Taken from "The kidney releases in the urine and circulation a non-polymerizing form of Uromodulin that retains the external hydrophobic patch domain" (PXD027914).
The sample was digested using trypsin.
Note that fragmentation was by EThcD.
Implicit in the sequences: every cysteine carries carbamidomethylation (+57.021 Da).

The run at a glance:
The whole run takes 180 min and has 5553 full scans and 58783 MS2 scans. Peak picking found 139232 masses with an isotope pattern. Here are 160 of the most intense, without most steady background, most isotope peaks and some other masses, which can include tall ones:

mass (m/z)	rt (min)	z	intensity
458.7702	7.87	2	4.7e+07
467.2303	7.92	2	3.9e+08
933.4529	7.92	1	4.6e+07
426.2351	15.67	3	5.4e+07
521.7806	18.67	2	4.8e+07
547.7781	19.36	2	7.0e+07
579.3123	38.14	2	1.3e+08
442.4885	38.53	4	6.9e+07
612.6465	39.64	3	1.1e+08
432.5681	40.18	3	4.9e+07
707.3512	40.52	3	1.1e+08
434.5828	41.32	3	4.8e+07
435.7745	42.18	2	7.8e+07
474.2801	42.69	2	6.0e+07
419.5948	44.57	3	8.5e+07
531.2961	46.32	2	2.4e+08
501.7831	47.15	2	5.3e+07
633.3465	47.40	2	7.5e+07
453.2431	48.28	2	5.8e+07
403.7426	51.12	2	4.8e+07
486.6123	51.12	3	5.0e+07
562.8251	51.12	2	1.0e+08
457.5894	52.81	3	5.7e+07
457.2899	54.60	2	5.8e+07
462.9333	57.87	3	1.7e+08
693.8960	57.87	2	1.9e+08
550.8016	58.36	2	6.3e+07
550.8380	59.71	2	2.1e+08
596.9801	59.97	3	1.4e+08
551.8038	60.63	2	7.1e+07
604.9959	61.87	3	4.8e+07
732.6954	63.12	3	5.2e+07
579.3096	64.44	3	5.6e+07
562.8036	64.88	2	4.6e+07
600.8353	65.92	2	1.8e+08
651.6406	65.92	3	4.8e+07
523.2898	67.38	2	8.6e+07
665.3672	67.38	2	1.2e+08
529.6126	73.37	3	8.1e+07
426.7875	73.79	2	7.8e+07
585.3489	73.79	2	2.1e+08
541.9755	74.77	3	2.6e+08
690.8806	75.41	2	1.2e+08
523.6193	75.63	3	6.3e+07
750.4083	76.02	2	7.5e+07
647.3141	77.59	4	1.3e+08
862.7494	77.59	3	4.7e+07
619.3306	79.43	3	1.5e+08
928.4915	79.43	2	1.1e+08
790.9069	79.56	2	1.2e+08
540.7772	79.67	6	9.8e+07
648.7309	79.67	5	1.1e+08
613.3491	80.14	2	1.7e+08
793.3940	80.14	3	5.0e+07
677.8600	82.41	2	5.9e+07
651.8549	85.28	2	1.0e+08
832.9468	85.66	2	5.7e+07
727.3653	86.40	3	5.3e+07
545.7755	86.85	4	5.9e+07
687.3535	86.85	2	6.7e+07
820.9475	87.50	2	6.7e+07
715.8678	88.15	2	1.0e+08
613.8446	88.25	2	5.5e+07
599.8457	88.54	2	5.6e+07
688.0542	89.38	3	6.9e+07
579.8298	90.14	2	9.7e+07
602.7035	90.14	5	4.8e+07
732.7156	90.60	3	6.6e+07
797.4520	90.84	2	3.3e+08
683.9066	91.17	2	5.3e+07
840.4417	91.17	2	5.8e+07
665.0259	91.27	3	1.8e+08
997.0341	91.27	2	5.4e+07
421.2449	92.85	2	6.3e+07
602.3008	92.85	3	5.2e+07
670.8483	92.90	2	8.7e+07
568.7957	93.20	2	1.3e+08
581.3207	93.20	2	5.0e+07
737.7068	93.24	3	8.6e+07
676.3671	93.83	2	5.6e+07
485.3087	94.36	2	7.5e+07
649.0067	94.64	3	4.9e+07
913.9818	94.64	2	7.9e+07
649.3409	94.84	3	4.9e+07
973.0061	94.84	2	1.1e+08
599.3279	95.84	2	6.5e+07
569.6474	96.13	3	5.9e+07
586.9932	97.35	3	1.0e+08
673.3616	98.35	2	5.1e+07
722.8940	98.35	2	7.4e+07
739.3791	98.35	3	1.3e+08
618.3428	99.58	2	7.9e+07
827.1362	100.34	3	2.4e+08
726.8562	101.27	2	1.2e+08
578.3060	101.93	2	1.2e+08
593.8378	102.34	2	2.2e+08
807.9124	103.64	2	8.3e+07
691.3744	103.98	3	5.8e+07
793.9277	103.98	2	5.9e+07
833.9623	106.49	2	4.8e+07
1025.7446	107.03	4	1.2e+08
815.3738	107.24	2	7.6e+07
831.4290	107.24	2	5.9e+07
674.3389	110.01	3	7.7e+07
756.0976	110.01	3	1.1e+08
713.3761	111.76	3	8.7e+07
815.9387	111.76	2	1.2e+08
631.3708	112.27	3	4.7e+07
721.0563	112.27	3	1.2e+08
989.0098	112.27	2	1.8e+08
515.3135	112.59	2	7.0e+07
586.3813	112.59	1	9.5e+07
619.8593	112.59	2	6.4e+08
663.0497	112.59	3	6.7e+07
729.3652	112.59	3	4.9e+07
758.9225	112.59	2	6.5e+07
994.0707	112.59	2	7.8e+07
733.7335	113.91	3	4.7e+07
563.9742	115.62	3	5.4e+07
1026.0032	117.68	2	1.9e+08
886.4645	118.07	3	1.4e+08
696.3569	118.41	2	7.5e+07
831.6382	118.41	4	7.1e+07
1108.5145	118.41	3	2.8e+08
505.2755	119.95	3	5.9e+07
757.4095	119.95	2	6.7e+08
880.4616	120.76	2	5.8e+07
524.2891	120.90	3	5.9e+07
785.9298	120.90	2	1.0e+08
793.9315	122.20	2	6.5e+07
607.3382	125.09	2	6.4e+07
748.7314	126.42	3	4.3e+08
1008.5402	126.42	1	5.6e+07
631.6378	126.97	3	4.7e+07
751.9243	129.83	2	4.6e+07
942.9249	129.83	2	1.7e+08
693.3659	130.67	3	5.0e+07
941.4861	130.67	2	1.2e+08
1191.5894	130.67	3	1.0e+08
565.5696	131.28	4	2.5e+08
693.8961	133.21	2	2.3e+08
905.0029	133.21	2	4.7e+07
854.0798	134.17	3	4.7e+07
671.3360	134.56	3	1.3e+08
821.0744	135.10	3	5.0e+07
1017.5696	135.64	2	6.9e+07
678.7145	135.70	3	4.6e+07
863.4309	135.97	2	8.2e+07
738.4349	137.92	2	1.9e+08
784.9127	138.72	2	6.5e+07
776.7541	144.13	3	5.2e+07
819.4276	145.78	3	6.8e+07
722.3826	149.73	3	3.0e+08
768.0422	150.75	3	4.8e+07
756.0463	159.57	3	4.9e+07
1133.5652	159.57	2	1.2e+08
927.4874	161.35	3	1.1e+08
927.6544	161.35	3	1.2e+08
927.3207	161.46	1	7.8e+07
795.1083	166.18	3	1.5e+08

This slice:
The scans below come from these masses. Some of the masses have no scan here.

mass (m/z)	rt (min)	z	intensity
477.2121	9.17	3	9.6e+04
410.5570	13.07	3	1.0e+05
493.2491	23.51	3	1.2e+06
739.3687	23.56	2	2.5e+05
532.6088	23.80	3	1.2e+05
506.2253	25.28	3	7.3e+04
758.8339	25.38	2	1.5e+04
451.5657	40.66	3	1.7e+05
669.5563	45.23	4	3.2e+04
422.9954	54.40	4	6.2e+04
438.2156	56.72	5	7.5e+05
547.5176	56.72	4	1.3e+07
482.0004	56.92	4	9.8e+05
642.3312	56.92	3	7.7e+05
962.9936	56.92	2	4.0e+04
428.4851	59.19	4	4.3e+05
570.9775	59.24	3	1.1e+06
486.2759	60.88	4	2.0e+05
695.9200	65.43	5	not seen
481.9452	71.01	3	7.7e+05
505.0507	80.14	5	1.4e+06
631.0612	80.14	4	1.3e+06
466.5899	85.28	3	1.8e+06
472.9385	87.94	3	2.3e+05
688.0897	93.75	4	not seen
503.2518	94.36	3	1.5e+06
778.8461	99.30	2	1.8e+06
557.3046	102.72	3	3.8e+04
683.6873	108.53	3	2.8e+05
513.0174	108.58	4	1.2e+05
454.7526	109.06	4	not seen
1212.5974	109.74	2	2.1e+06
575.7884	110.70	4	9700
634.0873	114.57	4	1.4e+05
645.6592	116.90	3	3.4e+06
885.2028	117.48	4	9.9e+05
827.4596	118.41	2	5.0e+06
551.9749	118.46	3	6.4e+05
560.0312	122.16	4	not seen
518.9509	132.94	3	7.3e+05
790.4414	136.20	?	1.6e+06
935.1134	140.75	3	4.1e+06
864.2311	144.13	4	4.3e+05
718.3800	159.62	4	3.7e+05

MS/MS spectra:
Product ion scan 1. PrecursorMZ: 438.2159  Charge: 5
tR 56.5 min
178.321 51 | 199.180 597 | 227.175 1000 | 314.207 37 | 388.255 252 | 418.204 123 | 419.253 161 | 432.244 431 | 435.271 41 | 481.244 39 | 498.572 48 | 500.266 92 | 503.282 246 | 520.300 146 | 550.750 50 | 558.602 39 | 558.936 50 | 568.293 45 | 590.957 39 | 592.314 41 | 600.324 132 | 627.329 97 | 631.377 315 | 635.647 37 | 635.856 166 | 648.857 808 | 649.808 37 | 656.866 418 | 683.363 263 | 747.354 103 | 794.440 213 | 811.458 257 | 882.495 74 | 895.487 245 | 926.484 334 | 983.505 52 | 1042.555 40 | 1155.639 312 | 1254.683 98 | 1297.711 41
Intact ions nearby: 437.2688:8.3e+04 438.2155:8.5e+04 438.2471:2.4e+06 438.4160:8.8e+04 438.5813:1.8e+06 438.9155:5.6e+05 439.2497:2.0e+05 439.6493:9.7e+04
Call: EHSDKPLHDISYAYLGDAR
Estimated confidence: 90%
Runners-up: none found
Ion assignments: 418.20 y4 | 747.35 b13++ | 558.94 c14+++ isotope | 498.57 b13+++ | 568.29 z15+++ | 558.60 c14+++ | 481.24 c8++ | 635.65 z17+++

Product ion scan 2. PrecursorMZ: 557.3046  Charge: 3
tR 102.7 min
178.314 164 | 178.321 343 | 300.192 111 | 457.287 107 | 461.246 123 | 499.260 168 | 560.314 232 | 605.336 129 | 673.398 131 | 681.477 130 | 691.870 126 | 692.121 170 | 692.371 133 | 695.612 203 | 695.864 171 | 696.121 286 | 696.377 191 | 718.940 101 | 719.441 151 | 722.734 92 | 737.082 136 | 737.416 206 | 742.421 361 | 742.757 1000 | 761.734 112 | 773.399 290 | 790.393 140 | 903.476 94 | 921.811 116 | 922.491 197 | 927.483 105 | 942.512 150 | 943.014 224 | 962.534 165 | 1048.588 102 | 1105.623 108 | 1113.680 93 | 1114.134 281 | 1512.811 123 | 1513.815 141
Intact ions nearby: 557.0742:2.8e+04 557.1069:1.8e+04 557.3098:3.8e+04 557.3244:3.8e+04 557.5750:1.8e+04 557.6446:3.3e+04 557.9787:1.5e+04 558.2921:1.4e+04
Call: NM[Oxidation]GLPINQLIVATNR
Estimated confidence: 90%
Runners-up: none found
Ion assignments: 773.40 c7 | 560.31 y5 | 1513.82 c14 isotope | 692.37 b7-CH4SO | 673.40 y6 | 1512.81 c14 | 461.25 y4

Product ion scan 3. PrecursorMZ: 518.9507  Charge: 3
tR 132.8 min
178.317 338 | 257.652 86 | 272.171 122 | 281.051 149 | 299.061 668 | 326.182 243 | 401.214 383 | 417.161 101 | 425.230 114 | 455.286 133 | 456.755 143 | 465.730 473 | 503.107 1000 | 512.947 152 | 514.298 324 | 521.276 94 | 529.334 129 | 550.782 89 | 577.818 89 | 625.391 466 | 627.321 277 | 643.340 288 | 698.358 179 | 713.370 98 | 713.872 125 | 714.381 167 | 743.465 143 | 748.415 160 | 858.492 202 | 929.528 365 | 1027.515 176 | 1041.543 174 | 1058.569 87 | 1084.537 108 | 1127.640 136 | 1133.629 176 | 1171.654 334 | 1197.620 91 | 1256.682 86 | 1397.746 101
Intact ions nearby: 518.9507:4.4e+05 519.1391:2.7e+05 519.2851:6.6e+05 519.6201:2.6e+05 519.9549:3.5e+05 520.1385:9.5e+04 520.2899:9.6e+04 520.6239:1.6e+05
Call: IDILGLTDAEIEPR
Estimated confidence: 99%
Runners-up: none found
Ion assignments: 465.73 y8++ | 625.39 b6 | 401.21 y3 | 929.53 c9 | 1171.65 c11 | 514.30 y4 | 643.34 y5 | 627.32 z5 | 858.49 c8 | 698.36 z6 | 1027.52 z9 | 1041.54 b10 | 714.38 y6 | 512.95 precursor-H2O+++ | 743.47 c7 | 455.29 b4 | 529.33 c5 | 713.87 z13++ isotope | 272.17 y2 | 1084.54 z10 | 417.16 int TDAE | 1397.75 c13 | 713.37 z13++ | 1197.62 z11 | 550.78 y10++ | 1058.57 c10 | 257.65 y4++

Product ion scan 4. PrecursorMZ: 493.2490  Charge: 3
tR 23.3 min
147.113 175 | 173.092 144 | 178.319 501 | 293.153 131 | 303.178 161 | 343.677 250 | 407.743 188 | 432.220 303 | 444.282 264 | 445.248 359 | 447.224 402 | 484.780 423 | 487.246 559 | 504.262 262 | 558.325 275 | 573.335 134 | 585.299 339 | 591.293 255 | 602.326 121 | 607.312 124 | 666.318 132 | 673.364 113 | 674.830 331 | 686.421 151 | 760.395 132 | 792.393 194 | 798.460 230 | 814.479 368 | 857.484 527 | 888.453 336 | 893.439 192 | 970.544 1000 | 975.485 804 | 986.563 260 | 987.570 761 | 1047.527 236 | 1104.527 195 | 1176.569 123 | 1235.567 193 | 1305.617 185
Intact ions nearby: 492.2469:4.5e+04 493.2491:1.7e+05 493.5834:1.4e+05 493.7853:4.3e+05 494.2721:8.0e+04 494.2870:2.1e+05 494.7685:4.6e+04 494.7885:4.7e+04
Call: REEAVTGQSEMLK
Estimated confidence: 99%
Runners-up: none found
Ion assignments: 975.49 c9 | 487.25 precursor-H2O+++ | 447.22 y8++ | 585.30 b5 | 888.45 c8 | 674.83 c12++ | 432.22 c3 | 504.26 z4 | 591.29 z5 | 343.68 b6++ | 1047.53 z10 | 1104.53 c10 | 792.39 y7 | 1235.57 c11 | 893.44 y8 | 1305.62 z12 | 147.11 y1 | 303.18 c2 | 666.32 b12++ | 760.40 c7 | 293.15 b5++ | 607.31 y5 | 1176.57 z11 | 602.33 c5

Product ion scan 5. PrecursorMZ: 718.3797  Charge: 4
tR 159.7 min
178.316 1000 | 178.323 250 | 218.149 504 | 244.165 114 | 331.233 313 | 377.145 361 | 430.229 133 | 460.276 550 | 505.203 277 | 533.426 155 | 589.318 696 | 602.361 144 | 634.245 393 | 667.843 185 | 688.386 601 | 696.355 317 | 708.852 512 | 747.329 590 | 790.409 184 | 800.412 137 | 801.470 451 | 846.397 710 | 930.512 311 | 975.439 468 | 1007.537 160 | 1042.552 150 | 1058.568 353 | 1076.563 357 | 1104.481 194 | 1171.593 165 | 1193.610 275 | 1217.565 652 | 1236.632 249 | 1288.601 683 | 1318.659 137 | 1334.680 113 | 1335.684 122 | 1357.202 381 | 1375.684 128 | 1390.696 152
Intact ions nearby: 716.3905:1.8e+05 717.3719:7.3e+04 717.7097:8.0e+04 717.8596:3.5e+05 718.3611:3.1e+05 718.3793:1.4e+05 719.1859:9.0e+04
Call: AGQWVVAIGSPFGFDHTVTQGIVSAIGR
Estimated confidence: 60%
Runners-up: none found
Ion assignments: 1357.20 c27++ | 1236.63 c24++ | 602.36 y6

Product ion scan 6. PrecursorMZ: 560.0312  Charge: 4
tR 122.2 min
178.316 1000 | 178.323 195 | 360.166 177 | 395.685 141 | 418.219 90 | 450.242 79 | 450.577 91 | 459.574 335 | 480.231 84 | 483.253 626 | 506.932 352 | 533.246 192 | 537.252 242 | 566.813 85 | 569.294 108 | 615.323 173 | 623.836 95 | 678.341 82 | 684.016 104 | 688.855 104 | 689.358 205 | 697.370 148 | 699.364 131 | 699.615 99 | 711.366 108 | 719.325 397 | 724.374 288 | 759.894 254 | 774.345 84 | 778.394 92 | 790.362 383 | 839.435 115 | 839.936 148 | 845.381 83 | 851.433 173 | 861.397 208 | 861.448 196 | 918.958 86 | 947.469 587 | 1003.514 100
Call: SHTHGLQLLQNFAAWDGRW
Estimated confidence: 99%
Runners-up: none found
Ion assignments: 483.25 b13+++ | 947.47 c17++ | 719.33 y5 | 790.36 y6 | 506.93 b14+++ | 459.57 b12+++ | 724.37 b13++ | 759.89 b14++ | 537.25 c5 | 861.40 y7 | 861.45 c15++ | 533.25 y4 | 360.17 y5++ | 615.32 b11++ | 851.43 z14++ | 697.37 c12++ | 395.69 y6++ | 684.02 c18+++ | 688.86 b12++ | 623.84 c11++ | 778.39 c7 | 418.22 y3 | 918.96 c16++ | 566.81 c10++ | 480.23 c4 | 774.35 z6 | 845.38 z7 | 678.34 b18+++

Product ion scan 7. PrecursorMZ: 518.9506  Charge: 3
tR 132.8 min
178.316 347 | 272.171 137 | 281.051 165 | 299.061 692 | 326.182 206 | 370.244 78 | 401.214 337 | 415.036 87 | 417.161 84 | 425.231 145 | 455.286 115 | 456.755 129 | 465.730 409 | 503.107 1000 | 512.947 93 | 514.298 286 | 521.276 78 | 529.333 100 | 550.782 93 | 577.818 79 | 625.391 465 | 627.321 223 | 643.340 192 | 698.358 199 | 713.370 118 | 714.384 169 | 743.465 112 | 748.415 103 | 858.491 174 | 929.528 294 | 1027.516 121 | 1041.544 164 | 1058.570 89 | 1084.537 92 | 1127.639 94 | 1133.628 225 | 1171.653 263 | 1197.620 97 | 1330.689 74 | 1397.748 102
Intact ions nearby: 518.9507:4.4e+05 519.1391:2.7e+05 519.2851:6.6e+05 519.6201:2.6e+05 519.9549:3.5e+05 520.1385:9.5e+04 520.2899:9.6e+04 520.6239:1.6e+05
Same precursor as scan 3 and at about the same time. Recurring here: that scan's y8++, y10++, z5, z6, z9, z10, z11 and z13++.
Call: IDILGLTDAEIEPR
Estimated confidence: 99%
Runners-up: none found
Ion assignments: 625.39 b6 | 465.73 y8++ | 401.21 y3 | 929.53 c9 | 514.30 y4 | 1171.65 c11 | 627.32 z5 | 698.36 z6 | 643.34 y5 | 858.49 c8 | 714.38 y6 | 1041.54 b10 | 272.17 y2 | 1027.52 z9 | 713.37 z13++ | 455.29 b4 | 743.47 c7 | 1397.75 c13 | 529.33 c5 | 1197.62 z11 | 512.95 precursor-H2O+++ | 550.78 y10++ | 1084.54 z10 | 1058.57 c10 | 417.16 int TDAE

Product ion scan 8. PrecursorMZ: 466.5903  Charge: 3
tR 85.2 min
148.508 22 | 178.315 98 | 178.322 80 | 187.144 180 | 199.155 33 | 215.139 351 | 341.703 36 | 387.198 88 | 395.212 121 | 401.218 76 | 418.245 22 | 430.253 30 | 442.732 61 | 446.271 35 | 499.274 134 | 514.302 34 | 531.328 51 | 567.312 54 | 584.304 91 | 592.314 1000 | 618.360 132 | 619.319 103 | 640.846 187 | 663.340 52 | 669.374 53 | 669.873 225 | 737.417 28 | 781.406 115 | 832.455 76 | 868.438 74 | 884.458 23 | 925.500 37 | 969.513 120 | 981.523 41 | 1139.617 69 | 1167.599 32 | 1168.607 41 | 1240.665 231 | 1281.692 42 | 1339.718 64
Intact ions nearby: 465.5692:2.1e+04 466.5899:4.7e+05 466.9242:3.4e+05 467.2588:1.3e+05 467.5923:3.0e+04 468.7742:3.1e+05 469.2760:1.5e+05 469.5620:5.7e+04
Call: TLWISDVHLGTR
Estimated confidence: 99%
Runners-up: none found
Ion assignments: 592.31 y10++ | 215.14 b2 | 1240.67 c11 | 640.85 z11++ | 187.14 a2 | 499.27 y9++ | 618.36 c5 | 395.21 y10+++ | 969.51 c8 | 781.41 z7 | 584.30 z10++ | 401.22 b3 | 832.46 c7 | 868.44 z8 | 1139.62 c10 | 442.73 y8++ | 567.31 z5 | 531.33 c4 | 1281.69 z11+H | 1168.61 z10+H | 981.52 z9 | 341.70 y6++ | 446.27 y4 | 514.30 b4 | 1167.60 z10 | 430.25 z4 | 884.46 y8 | 418.25 c3

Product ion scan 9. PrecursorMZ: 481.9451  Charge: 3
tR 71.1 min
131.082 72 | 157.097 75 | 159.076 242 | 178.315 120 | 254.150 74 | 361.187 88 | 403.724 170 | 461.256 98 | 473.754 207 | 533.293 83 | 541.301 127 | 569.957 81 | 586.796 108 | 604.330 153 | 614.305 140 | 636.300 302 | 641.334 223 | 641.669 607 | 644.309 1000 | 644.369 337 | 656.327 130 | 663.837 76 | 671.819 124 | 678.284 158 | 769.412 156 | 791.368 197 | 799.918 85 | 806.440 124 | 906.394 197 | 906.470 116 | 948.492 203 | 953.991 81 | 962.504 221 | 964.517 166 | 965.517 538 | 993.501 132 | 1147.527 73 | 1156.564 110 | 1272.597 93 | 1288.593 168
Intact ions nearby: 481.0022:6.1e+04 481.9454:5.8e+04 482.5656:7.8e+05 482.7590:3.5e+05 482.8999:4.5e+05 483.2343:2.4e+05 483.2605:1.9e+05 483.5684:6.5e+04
Call: GVVEKGDWVILTK
Estimated confidence: 60%
Runners-up: none found
Ion assignments: 644.37 y11++ | 533.29 b10-H2O++ | 157.10 b2

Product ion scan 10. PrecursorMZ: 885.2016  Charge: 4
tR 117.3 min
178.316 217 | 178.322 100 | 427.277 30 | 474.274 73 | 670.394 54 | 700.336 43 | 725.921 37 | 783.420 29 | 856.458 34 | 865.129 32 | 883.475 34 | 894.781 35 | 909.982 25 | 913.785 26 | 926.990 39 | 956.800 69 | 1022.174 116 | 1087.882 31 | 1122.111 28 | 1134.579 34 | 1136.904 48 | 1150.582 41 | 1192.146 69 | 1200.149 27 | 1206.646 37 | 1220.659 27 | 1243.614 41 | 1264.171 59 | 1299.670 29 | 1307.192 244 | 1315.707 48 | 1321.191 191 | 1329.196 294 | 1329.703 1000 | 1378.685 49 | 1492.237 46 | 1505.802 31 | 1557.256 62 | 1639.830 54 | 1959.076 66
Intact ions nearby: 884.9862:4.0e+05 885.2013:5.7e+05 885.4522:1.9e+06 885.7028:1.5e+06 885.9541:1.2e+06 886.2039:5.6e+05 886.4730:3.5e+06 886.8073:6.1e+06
Call: VRPGEKVPVDGSVLEGESAVDESMLTGEPVPVMK
Estimated confidence: 90%
Runners-up: none found
Ion assignments: 1022.17 b30+++ | 474.27 y4 | 956.80 b28+++ | 670.39 y6 | 1378.69 c27++ | 1136.90 c33+++ | 1492.24 z29++ | 926.99 c18++ | 725.92 c14++ | 894.78 b26+++ | 856.46 y8 | 883.48 c17++ | 427.28 c4 | 783.42 z7 | 913.79 b27+++

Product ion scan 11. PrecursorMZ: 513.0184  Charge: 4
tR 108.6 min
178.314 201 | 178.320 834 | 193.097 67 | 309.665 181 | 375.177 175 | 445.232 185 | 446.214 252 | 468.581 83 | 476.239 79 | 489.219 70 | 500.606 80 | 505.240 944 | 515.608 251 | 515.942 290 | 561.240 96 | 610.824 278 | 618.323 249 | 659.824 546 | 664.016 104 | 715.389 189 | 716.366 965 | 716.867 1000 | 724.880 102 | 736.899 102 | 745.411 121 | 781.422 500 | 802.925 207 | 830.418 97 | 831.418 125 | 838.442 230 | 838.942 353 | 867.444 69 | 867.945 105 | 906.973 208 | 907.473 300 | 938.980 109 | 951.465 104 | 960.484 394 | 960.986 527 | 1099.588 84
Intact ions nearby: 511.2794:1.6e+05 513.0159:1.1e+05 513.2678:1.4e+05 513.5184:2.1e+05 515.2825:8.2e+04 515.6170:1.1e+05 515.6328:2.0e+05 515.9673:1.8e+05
Call: GYHADKVYLVGDIIDGWK
Estimated confidence: 99%
Runners-up: none found
Ion assignments: 716.87 b13++ isotope | 716.37 b13++ | 505.24 y4 | 659.82 b12++ | 960.99 c17++ isotope | 781.42 c14++ | 960.48 c17++ | 838.94 c15++ | 907.47 z16++ isotope | 515.94 b14+++ isotope | 610.82 c11++ | 446.21 c4 | 515.61 b14+++ | 618.32 y5 | 838.44 z15++ | 906.97 z16++ | 802.93 z14++ | 715.39 z6 | 309.67 y5++ | 375.18 c3 | 831.42 z7+H | 745.41 z13++ | 867.95 c16++ isotope | 951.47 c8 | 724.88 c13++ | 830.42 z7 | 561.24 c5 | 1099.59 z10 | 476.24 c8++ | 489.22 z4 | 867.44 c16++ | 193.10 a2

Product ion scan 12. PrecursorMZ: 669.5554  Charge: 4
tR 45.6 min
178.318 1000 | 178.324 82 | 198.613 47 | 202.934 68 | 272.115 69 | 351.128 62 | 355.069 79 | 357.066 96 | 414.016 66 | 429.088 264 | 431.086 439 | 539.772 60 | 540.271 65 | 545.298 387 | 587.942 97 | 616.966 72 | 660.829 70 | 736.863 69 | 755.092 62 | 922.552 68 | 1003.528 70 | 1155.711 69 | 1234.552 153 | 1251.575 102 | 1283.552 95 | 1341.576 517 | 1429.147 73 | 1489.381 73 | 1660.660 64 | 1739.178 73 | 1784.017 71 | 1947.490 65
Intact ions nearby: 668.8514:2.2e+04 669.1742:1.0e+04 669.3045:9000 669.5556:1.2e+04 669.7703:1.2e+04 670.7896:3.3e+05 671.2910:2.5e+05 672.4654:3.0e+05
Call: no peptide assigned

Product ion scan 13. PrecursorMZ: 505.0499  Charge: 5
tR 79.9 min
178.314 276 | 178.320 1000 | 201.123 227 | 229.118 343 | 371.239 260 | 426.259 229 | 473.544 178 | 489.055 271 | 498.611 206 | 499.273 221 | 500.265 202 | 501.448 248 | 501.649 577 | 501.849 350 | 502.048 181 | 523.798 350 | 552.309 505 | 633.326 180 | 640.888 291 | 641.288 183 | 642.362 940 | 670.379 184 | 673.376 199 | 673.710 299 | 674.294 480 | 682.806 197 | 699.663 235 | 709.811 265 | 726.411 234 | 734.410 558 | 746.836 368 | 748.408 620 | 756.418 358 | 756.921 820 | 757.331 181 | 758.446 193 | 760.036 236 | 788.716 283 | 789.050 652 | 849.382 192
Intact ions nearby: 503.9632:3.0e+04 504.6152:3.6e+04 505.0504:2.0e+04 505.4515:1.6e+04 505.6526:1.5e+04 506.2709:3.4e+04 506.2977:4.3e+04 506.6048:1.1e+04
Call: IDEEHHAESALDAGGFRFPAPVR
Estimated confidence: 90%
Runners-up: none found
Ion assignments: 789.05 c22+++ isotope | 501.65 precursor-NH3^5 | 552.31 y10++ | 674.29 b12++ | 746.84 c14++ | 501.85 precursor-NH3^5 isotope | 523.80 y9++ | 229.12 b2 | 788.72 c22+++ | 709.81 b13++ | 371.24 y3 | 501.45 precursor-H2O^5 | 699.66 c19+++ | 426.26 z4 | 201.12 a2 | 682.81 c12++ | 849.38 c7 | 670.38 z6 | 641.29 c5 | 502.05 precursor-NH3^5 2nd isotope | 633.33 y18+++ | 473.54 b13+++

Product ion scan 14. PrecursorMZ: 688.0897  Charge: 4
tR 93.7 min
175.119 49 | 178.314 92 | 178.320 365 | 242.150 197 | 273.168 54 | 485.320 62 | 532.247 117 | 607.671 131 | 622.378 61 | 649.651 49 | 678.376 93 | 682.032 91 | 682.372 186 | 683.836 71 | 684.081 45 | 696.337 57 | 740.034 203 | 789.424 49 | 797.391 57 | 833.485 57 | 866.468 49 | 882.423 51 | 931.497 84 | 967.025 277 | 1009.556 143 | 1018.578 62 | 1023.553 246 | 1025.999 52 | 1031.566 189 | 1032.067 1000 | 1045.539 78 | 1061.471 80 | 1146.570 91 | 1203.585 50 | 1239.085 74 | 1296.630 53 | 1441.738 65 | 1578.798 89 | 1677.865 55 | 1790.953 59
Call: RTLIQDHIDHCLEDTVSALGNGER
Estimated confidence: 90%
Runners-up: none found
Ion assignments: 740.03 b19+++ | 532.25 y5 | 1146.57 c20++ | 1061.47 z19++ | 683.84 precursor-NH3++++ | 1296.63 c23++ | 1026.00 c17++ | 882.42 c14++ | 1203.59 c21++ | 649.65 b16+++ | 175.12 y1 | 684.08 precursor-NH3++++ isotope

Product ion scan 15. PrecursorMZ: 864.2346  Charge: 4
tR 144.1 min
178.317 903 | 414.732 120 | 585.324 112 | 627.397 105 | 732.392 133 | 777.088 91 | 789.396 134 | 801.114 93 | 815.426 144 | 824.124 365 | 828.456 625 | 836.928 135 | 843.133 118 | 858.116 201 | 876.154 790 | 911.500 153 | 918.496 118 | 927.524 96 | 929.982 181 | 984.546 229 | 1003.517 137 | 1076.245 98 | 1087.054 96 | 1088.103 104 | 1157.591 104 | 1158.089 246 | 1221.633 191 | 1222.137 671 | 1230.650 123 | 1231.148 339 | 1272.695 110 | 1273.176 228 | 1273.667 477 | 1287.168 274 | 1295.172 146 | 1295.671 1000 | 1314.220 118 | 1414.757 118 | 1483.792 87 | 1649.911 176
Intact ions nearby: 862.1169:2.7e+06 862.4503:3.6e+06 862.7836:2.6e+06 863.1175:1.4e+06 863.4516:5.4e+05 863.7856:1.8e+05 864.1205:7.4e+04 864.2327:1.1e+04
Call: IVFLHHVLPGPASQSYGLAVAQLAGVPNEVITR
Estimated confidence: 60%
Runners-up: none found
Ion assignments: 876.15 b26+++ | 828.46 y7 | 824.12 b24+++ | 984.55 y9 | 911.50 z8 | 414.73 y7++ | 1414.76 z28++ | 843.13 b25+++ | 1272.70 c25++ | 627.40 c5 | 1088.10 c21++ | 927.52 y8 | 1483.79 b29++

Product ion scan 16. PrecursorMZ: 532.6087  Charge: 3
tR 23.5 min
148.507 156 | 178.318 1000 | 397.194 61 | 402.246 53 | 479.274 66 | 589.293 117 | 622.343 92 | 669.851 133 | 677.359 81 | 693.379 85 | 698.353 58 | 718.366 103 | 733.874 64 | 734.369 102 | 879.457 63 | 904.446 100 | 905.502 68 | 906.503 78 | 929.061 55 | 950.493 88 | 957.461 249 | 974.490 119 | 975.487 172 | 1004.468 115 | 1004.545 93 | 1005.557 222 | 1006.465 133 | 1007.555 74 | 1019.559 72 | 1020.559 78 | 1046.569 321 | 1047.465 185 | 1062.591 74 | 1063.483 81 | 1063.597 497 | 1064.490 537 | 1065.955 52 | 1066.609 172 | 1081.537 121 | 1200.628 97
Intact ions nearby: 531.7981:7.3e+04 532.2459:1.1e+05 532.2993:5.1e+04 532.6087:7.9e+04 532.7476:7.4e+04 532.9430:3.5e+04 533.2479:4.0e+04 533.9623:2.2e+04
Call: ANGHKPAWAMNVTAK
Estimated confidence: 99%
Runners-up: none found
Ion assignments: 975.49 z9 | 1081.54 c10 | 718.37 z7 | 734.37 c14++ isotope | 904.45 z8 | 1200.63 z11 | 622.34 c6 | 950.49 c9 | 693.38 c7 | 677.36 y12++ | 733.87 c14++ | 879.46 c8 | 397.19 c4 | 698.35 c13++ | 402.25 z4

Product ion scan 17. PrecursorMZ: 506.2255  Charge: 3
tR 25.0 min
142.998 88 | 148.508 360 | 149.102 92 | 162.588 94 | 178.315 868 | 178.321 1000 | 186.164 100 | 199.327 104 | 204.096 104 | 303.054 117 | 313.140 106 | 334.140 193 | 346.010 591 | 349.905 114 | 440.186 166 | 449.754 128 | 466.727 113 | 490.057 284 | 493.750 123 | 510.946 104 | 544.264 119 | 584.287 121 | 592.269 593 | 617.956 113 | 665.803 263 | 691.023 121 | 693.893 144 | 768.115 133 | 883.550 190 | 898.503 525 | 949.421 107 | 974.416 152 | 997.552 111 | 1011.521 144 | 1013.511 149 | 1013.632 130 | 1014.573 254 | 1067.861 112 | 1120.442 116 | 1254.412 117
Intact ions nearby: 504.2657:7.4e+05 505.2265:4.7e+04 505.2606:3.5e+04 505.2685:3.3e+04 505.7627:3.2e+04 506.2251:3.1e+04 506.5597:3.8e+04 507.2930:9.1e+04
Call: DAFPGHMSGGEQQR
Estimated confidence: 85%
Runners-up: none found
Ion assignments: 592.27 y11++ | 665.80 y12++ | 334.14 b3 | 974.42 c10 | 544.26 z4 | 313.14 b6++ | 204.10 c2

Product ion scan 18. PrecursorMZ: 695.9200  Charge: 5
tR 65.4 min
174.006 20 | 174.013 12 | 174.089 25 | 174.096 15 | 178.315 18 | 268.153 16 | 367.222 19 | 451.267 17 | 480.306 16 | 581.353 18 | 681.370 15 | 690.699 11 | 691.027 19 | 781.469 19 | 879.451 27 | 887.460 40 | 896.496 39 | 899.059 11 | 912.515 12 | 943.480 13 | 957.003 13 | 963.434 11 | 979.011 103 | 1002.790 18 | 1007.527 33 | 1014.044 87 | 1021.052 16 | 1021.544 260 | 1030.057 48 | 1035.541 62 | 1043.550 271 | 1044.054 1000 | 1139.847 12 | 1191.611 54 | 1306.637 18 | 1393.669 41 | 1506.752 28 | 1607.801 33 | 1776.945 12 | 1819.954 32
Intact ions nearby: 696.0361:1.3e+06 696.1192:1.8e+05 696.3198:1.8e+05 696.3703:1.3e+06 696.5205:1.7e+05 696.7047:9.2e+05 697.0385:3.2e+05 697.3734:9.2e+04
Call: GRRPPDSDVSSEDAEFYDGDHGLKDLESPER
Estimated confidence: 60%
Runners-up: none found
Ion assignments: 581.35 c5 | 963.43 c17++

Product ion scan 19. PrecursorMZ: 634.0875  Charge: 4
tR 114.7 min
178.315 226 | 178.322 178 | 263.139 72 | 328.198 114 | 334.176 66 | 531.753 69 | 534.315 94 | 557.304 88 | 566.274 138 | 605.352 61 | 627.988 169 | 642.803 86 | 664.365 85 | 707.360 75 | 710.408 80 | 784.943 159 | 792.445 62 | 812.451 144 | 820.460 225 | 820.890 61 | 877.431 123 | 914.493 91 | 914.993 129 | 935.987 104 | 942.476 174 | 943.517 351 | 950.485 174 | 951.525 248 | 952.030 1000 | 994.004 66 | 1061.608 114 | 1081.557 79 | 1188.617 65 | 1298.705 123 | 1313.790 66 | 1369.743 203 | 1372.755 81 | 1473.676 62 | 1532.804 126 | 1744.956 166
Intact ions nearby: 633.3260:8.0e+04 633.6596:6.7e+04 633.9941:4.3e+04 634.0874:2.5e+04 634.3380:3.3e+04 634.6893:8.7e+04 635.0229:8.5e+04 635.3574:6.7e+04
Call: FGLTLDRPVLALCPGAEFGESKR
Estimated confidence: 60%
Runners-up: none found
Ion assignments: 820.46 c7 | 914.99 c17++ isotope | 935.99 z17++ | 914.49 c17++ | 664.37 c6 | 707.36 z6 | 1313.79 c12 | 1188.62 c22++

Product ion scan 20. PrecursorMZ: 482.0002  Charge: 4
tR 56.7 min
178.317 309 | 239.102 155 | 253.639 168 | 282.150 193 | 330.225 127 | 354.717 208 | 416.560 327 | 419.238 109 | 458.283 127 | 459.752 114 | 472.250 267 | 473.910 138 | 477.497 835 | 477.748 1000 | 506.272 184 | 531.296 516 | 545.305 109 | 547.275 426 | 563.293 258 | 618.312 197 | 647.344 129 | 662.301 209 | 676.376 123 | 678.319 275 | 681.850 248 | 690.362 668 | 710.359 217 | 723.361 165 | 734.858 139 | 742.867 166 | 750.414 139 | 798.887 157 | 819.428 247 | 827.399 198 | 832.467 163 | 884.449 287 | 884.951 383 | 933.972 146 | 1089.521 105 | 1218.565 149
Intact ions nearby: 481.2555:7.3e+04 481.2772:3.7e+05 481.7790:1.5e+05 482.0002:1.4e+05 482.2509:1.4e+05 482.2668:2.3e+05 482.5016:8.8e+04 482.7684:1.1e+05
Call: RVGQLHEQLWDGPYAR
Estimated confidence: 99%
Runners-up: none found
Ion assignments: 477.75 precursor-NH3++++ | 477.50 precursor-H2O++++ | 690.36 c11++ | 531.30 b9++ | 547.28 z5 | 884.95 c15++ isotope | 416.56 b10+++ | 884.45 c15++ | 678.32 y6 | 563.29 y5 | 681.85 b11++ | 710.36 b12++ | 662.30 z6 | 354.72 c6++ | 827.40 z14++ | 282.15 y5++ | 506.27 y4 | 253.64 y4++ | 742.87 y12++ | 798.89 z13++ | 1218.57 z10 | 734.86 z12++ | 473.91 b12+++ | 458.28 c4 | 330.23 c3 | 419.24 c7++ | 1089.52 z9

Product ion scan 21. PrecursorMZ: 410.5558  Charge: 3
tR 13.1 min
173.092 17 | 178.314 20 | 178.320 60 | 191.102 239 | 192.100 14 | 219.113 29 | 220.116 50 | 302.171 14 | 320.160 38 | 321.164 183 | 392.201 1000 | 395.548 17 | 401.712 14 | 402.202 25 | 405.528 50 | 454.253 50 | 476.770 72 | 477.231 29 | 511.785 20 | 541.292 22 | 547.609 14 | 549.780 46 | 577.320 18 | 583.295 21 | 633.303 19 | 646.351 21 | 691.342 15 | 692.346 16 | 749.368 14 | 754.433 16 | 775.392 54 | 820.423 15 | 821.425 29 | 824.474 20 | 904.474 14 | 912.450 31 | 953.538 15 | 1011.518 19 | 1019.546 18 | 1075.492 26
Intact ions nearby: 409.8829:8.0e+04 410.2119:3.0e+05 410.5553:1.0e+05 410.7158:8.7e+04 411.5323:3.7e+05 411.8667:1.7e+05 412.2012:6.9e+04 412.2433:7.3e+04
Call: HGHQLGGLSAPR
Estimated confidence: 85%
Runners-up: none found
Ion assignments: 392.20 b8-NH3++ | 477.23 c4 | 1019.55 z10 | 754.43 z8 | 904.47 c9

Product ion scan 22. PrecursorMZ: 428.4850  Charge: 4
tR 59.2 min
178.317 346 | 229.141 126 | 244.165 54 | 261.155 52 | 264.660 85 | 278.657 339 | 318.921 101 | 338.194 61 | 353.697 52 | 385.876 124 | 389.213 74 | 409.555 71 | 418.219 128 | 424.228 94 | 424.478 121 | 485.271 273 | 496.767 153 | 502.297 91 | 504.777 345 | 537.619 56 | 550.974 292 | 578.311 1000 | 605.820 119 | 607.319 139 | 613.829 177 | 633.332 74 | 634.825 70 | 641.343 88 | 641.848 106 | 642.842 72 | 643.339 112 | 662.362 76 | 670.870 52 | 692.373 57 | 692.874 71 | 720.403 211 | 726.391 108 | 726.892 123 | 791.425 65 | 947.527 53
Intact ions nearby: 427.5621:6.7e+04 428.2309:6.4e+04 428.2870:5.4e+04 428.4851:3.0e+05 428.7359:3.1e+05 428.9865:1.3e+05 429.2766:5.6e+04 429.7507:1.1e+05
Call: DKQIAFNLEHGITPK
Estimated confidence: 99%
Runners-up: none found
Ion assignments: 578.31 y10++ | 504.78 y9++ | 278.66 b5++ | 485.27 b4 | 720.40 c6 | 613.83 y11++ | 496.77 z9++ | 607.32 c10++ | 385.88 y10+++ | 726.89 z13++ isotope | 605.82 z11++ | 726.39 z13++ | 502.30 c4 | 662.36 z12++ | 389.21 c3 | 409.56 y11+++ | 692.87 c12++ isotope | 791.43 c14++ | 692.37 c12++ | 244.17 y2 | 947.53 c8 | 261.16 c2

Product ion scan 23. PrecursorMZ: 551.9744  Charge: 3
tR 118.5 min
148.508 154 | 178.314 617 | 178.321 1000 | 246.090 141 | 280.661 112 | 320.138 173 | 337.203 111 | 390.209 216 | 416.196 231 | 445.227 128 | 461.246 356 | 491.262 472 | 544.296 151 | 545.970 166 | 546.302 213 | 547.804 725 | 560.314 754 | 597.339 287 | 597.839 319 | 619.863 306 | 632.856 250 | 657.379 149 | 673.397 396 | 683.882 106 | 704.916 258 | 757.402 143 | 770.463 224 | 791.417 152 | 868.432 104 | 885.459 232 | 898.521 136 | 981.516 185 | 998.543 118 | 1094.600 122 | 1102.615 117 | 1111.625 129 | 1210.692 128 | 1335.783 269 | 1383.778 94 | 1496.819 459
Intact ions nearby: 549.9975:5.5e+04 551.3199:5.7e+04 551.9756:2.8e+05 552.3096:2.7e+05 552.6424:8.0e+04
Against scan 2, this peptide measures about 15.99 Da lighter. The peaks in common include that scan's y4, y5 and y6. Shifted by that mass: scan 2's c7 to 757.40, c14 to 1496.82.
Call: NMGLPINQLIVATNR
Estimated confidence: 99%
Runners-up: none found
Ion assignments: 560.31 y5 | 1496.82 c14 | 673.40 y6 | 461.25 y4 | 619.86 y11++ | 1335.78 z12 | 704.92 y13++ | 885.46 c8 | 416.20 b4 | 770.46 z7 | 390.21 y3 | 546.30 precursor-NH3+++ | 981.52 b9 | 320.14 c3 | 545.97 precursor-H2O+++ | 544.30 z5 | 657.38 z6 | 757.40 c7 | 246.09 b2 | 898.52 z8 | 1111.63 c10 | 1210.69 c11 | 445.23 z4 | 1094.60 b10 | 998.54 c9 | 280.66 y5++ | 337.20 y6++ | 868.43 b8

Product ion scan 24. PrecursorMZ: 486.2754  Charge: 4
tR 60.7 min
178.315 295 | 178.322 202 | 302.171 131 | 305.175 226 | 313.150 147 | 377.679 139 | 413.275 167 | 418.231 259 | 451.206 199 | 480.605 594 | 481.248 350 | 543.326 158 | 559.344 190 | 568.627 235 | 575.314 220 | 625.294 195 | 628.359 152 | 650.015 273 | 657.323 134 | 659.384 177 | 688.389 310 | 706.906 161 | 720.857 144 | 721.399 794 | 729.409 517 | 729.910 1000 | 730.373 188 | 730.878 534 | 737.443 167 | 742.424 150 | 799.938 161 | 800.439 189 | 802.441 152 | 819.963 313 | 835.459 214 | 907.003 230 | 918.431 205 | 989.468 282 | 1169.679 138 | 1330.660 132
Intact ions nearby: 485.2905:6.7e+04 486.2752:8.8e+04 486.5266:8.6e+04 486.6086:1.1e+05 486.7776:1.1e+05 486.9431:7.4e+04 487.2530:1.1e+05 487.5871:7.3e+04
Call: MRKPDLAAAIAEKADLTK
Estimated confidence: 90%
Runners-up: none found
Ion assignments: 819.96 z16++ | 907.00 c17++ | 305.18 c2 | 800.44 c15++ isotope | 659.38 z6 | 799.94 c15++ | 706.91 c13++ | 742.42 c14++

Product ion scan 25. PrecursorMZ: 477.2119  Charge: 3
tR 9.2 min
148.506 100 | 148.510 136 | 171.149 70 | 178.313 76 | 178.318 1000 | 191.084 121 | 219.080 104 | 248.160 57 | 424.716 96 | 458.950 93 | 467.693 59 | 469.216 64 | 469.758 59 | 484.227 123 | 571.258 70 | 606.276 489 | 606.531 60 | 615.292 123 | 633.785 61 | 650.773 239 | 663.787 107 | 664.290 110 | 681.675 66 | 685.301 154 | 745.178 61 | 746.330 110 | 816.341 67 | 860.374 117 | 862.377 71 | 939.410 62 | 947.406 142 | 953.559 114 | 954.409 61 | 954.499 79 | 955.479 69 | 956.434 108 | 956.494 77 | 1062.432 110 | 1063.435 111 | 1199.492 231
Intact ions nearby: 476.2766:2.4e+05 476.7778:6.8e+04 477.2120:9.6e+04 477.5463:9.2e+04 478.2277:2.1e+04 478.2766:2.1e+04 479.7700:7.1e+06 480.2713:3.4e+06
Call: SMIEHMNSDHTK
Estimated confidence: 99%
Runners-up: none found
Ion assignments: 606.28 y10++ | 650.77 c11++ | 1199.49 c10 | 685.30 z6 | 947.41 c8 | 615.29 c5 | 484.23 z4 | 191.08 a2 | 860.37 c7 | 1063.44 c9 isotope | 746.33 c6 | 1062.43 c9 | 664.29 z11++ isotope | 663.79 z11++ | 219.08 b2 | 571.26 z5 | 816.34 z7 | 954.41 z8+H | 248.16 y2

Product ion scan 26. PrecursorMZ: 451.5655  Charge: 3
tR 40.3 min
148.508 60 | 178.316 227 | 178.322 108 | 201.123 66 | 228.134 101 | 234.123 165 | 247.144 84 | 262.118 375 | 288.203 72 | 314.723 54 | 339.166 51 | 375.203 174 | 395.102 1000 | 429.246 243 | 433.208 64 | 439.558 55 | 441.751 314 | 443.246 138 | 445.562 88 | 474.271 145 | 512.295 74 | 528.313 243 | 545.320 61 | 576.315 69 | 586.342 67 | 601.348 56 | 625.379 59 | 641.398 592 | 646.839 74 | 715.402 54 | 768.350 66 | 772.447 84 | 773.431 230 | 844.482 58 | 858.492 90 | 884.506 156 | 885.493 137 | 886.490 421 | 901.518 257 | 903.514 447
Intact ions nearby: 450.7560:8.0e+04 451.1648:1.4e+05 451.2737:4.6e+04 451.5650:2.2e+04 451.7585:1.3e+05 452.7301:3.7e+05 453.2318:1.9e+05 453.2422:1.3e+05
Call: no confident match

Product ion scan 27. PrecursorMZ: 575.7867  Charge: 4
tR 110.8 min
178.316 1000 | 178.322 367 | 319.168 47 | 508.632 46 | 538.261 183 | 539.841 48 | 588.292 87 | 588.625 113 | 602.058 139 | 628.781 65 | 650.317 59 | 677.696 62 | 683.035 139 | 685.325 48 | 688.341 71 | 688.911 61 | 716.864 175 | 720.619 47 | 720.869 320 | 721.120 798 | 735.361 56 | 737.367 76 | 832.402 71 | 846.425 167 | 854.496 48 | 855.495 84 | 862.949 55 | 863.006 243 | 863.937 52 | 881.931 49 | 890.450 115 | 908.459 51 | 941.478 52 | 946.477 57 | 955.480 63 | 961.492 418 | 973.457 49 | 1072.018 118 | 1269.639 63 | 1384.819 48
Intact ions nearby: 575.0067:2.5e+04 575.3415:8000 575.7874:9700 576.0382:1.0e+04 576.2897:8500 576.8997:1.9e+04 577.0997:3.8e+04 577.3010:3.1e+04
Call: IPAGDTYTLSHTATSFVFDTR
Estimated confidence: 90%
Runners-up: none found
Ion assignments: 538.26 y4 | 1072.02 c20++ | 890.45 c17++ | 832.40 b16++ | 955.48 b18++ | 946.48 b18-H2O++ | 735.36 c7 | 973.46 z17++ | 881.93 b17++ | 319.17 y5++

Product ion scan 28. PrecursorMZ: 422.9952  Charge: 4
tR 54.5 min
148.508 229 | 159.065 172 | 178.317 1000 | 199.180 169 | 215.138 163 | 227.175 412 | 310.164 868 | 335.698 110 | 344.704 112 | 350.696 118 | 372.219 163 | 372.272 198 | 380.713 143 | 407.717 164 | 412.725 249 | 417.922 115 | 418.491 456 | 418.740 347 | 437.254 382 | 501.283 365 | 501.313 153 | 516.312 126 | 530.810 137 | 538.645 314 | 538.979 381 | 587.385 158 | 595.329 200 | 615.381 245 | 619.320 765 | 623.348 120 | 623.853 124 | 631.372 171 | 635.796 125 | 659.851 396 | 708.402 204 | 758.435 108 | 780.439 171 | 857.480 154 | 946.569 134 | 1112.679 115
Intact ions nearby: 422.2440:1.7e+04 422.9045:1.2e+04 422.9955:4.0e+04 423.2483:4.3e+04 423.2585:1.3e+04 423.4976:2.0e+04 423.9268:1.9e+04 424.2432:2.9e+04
Call: EKAVFLQLNEEKIK
Estimated confidence: 99%
Runners-up: none found
Ion assignments: 418.49 precursor-H2O++++ | 659.85 c11++ | 437.25 y7++ | 501.28 y8++ | 418.74 precursor-NH3++++ | 708.40 z12++ | 595.33 c10++ | 372.27 z3 | 780.44 c13++ | 372.22 y9+++ | 857.48 z7 | 501.31 z4 | 380.71 y6++ | 530.81 c9++ | 946.57 c8 | 623.85 z10++ isotope | 623.35 z10++ | 344.70 b6++ | 335.70 b6-H2O++

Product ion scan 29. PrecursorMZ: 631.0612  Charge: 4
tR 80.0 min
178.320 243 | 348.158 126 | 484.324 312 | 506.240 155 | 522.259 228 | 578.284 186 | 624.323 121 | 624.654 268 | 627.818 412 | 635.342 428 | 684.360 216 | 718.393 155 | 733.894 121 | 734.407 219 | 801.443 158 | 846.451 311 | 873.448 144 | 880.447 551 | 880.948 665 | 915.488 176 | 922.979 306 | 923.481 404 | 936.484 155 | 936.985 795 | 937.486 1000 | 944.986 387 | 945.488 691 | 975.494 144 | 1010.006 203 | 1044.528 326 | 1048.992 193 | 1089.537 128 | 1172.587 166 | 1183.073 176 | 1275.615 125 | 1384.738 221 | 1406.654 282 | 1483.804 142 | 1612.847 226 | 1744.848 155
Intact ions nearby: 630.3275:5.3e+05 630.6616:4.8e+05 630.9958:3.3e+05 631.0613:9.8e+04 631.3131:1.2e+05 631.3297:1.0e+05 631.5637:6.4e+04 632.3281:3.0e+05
Call: IDEEHHAESALDAGGFRFPAPVR
Estimated confidence: 60%
Runners-up: none found
Ion assignments: 880.95 y17++ | 1384.74 y13-H2O | 1010.01 z19++ | 1048.99 c19++

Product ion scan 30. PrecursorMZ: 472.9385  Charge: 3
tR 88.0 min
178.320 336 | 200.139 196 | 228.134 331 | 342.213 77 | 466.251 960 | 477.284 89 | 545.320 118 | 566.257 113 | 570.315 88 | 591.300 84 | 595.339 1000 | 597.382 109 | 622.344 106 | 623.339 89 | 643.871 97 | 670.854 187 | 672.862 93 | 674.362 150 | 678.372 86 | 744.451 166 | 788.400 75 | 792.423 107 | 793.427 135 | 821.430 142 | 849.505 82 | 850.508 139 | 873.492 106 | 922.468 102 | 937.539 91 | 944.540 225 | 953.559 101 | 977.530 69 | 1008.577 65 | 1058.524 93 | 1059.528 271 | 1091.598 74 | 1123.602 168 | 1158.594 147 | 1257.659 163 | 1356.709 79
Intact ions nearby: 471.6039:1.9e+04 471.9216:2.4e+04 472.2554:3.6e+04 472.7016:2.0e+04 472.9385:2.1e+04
Call: NLPVRFEAFVPK
Estimated confidence: 99%
Runners-up: none found
Ion assignments: 595.34 y10++ | 228.13 b2 | 200.14 a2 | 744.45 c6 | 674.36 z6 | 821.43 z7 | 545.32 z5 | 597.38 c5 | 873.49 c7 | 643.87 z11++ | 342.21 c3 | 1091.60 c9 | 977.53 z8

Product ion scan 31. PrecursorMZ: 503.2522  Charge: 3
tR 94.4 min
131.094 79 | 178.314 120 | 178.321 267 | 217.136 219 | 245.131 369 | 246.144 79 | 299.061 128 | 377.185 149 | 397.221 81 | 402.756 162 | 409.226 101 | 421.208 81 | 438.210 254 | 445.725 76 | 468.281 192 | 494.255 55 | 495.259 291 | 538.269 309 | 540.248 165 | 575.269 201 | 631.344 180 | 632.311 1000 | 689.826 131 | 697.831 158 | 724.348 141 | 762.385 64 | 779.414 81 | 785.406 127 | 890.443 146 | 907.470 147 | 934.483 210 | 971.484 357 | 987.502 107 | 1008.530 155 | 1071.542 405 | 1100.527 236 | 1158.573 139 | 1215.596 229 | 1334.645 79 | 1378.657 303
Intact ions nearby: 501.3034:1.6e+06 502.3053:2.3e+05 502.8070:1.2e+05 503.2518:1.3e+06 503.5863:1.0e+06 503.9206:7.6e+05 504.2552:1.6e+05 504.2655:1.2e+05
Call: IMFEWLPHSGYK
Estimated confidence: 99%
Runners-up: none found
Ion assignments: 632.31 y10++ | 1071.54 c8 | 245.13 b2 | 971.48 z8 | 538.27 c4 | 1378.66 c11 | 438.21 z4 | 1100.53 z9 | 1215.60 c10 | 217.14 a2 | 934.48 c7 | 575.27 z5 | 697.83 y11++ | 724.35 c5 | 1158.57 c9 | 785.41 z7 | 987.50 y8 | 409.23 c3 | 397.22 int WLP | 131.09 z1 | 494.26 y8++

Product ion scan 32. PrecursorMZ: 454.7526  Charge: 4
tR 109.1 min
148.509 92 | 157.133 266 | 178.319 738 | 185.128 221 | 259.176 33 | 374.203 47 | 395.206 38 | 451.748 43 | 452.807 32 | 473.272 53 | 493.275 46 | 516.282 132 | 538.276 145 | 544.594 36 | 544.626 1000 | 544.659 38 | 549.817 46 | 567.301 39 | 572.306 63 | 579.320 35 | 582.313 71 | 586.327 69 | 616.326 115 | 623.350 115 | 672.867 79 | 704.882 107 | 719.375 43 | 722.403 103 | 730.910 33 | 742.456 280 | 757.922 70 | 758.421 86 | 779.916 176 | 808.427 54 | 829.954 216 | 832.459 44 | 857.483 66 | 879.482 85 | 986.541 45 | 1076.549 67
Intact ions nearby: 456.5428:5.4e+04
Call: AIGDVLRDQLFYLHR
Estimated confidence: 99%
Runners-up: none found
Ion assignments: 544.63 y13+++ | 742.46 c7 | 157.13 a2 | 185.13 b2 | 829.95 c14++ | 779.92 z12++ | 538.28 z8++ | 623.35 c11++ | 616.33 z9++ | 704.88 c12++ | 722.40 z11++ | 672.87 z10++ | 1076.55 z8+H | 857.48 c8 | 572.31 z4 | 808.43 z13++ | 473.27 c5 | 374.20 c4 | 549.82 c10++ | 493.28 c9++ | 832.46 z6 | 719.38 z5 | 259.18 c3

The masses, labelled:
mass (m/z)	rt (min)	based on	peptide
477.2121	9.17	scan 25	SMIEHMNSDHTK
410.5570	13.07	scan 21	HGHQLGGLSAPR
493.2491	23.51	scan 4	REEAVTGQSEMLK
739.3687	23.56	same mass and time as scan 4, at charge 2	REEAVTGQSEMLK
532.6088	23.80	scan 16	ANGHKPAWAMNVTAK
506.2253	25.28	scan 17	DAFPGHMSGGEQQR
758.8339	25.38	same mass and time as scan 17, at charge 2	DAFPGHMSGGEQQR
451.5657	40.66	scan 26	unassigned
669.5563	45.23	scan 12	unassigned
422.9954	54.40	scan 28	EKAVFLQLNEEKIK
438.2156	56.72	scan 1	EHSDKPLHDISYAYLGDAR
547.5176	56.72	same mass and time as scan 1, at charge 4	EHSDKPLHDISYAYLGDAR
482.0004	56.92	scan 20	RVGQLHEQLWDGPYAR
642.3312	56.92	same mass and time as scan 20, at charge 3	RVGQLHEQLWDGPYAR
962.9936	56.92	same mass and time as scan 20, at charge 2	RVGQLHEQLWDGPYAR
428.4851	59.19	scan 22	DKQIAFNLEHGITPK
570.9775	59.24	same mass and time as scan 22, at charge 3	DKQIAFNLEHGITPK
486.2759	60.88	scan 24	MRKPDLAAAIAEKADLTK
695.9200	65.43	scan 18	GRRPPDSDVSSEDAEFYDGDHGLKDLESPER (uncertain)
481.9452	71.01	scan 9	GVVEKGDWVILTK (uncertain)
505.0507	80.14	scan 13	IDEEHHAESALDAGGFRFPAPVR
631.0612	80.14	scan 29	IDEEHHAESALDAGGFRFPAPVR (uncertain)
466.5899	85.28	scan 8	TLWISDVHLGTR
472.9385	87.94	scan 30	NLPVRFEAFVPK
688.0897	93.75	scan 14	RTLIQDHIDHCLEDTVSALGNGER
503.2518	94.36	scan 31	IMFEWLPHSGYK
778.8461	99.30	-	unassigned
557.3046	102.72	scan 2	NM[Oxidation]GLPINQLIVATNR
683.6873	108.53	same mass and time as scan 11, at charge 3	GYHADKVYLVGDIIDGWK
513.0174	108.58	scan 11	GYHADKVYLVGDIIDGWK
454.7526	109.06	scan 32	AIGDVLRDQLFYLHR
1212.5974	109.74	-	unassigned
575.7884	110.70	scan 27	IPAGDTYTLSHTATSFVFDTR
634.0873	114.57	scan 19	FGLTLDRPVLALCPGAEFGESKR (uncertain)
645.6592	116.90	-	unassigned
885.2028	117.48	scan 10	VRPGEKVPVDGSVLEGESAVDESMLTGEPVPVMK
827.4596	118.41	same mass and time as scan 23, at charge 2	NMGLPINQLIVATNR
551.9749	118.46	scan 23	NMGLPINQLIVATNR
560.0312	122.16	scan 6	SHTHGLQLLQNFAAWDGRW
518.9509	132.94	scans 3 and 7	IDILGLTDAEIEPR
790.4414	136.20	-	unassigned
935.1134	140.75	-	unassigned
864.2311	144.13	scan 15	IVFLHHVLPGPASQSYGLAVAQLAGVPNEVITR (uncertain)
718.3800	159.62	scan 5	AGQWVVAIGSPFGFDHTVTQGIVSAIGR (uncertain)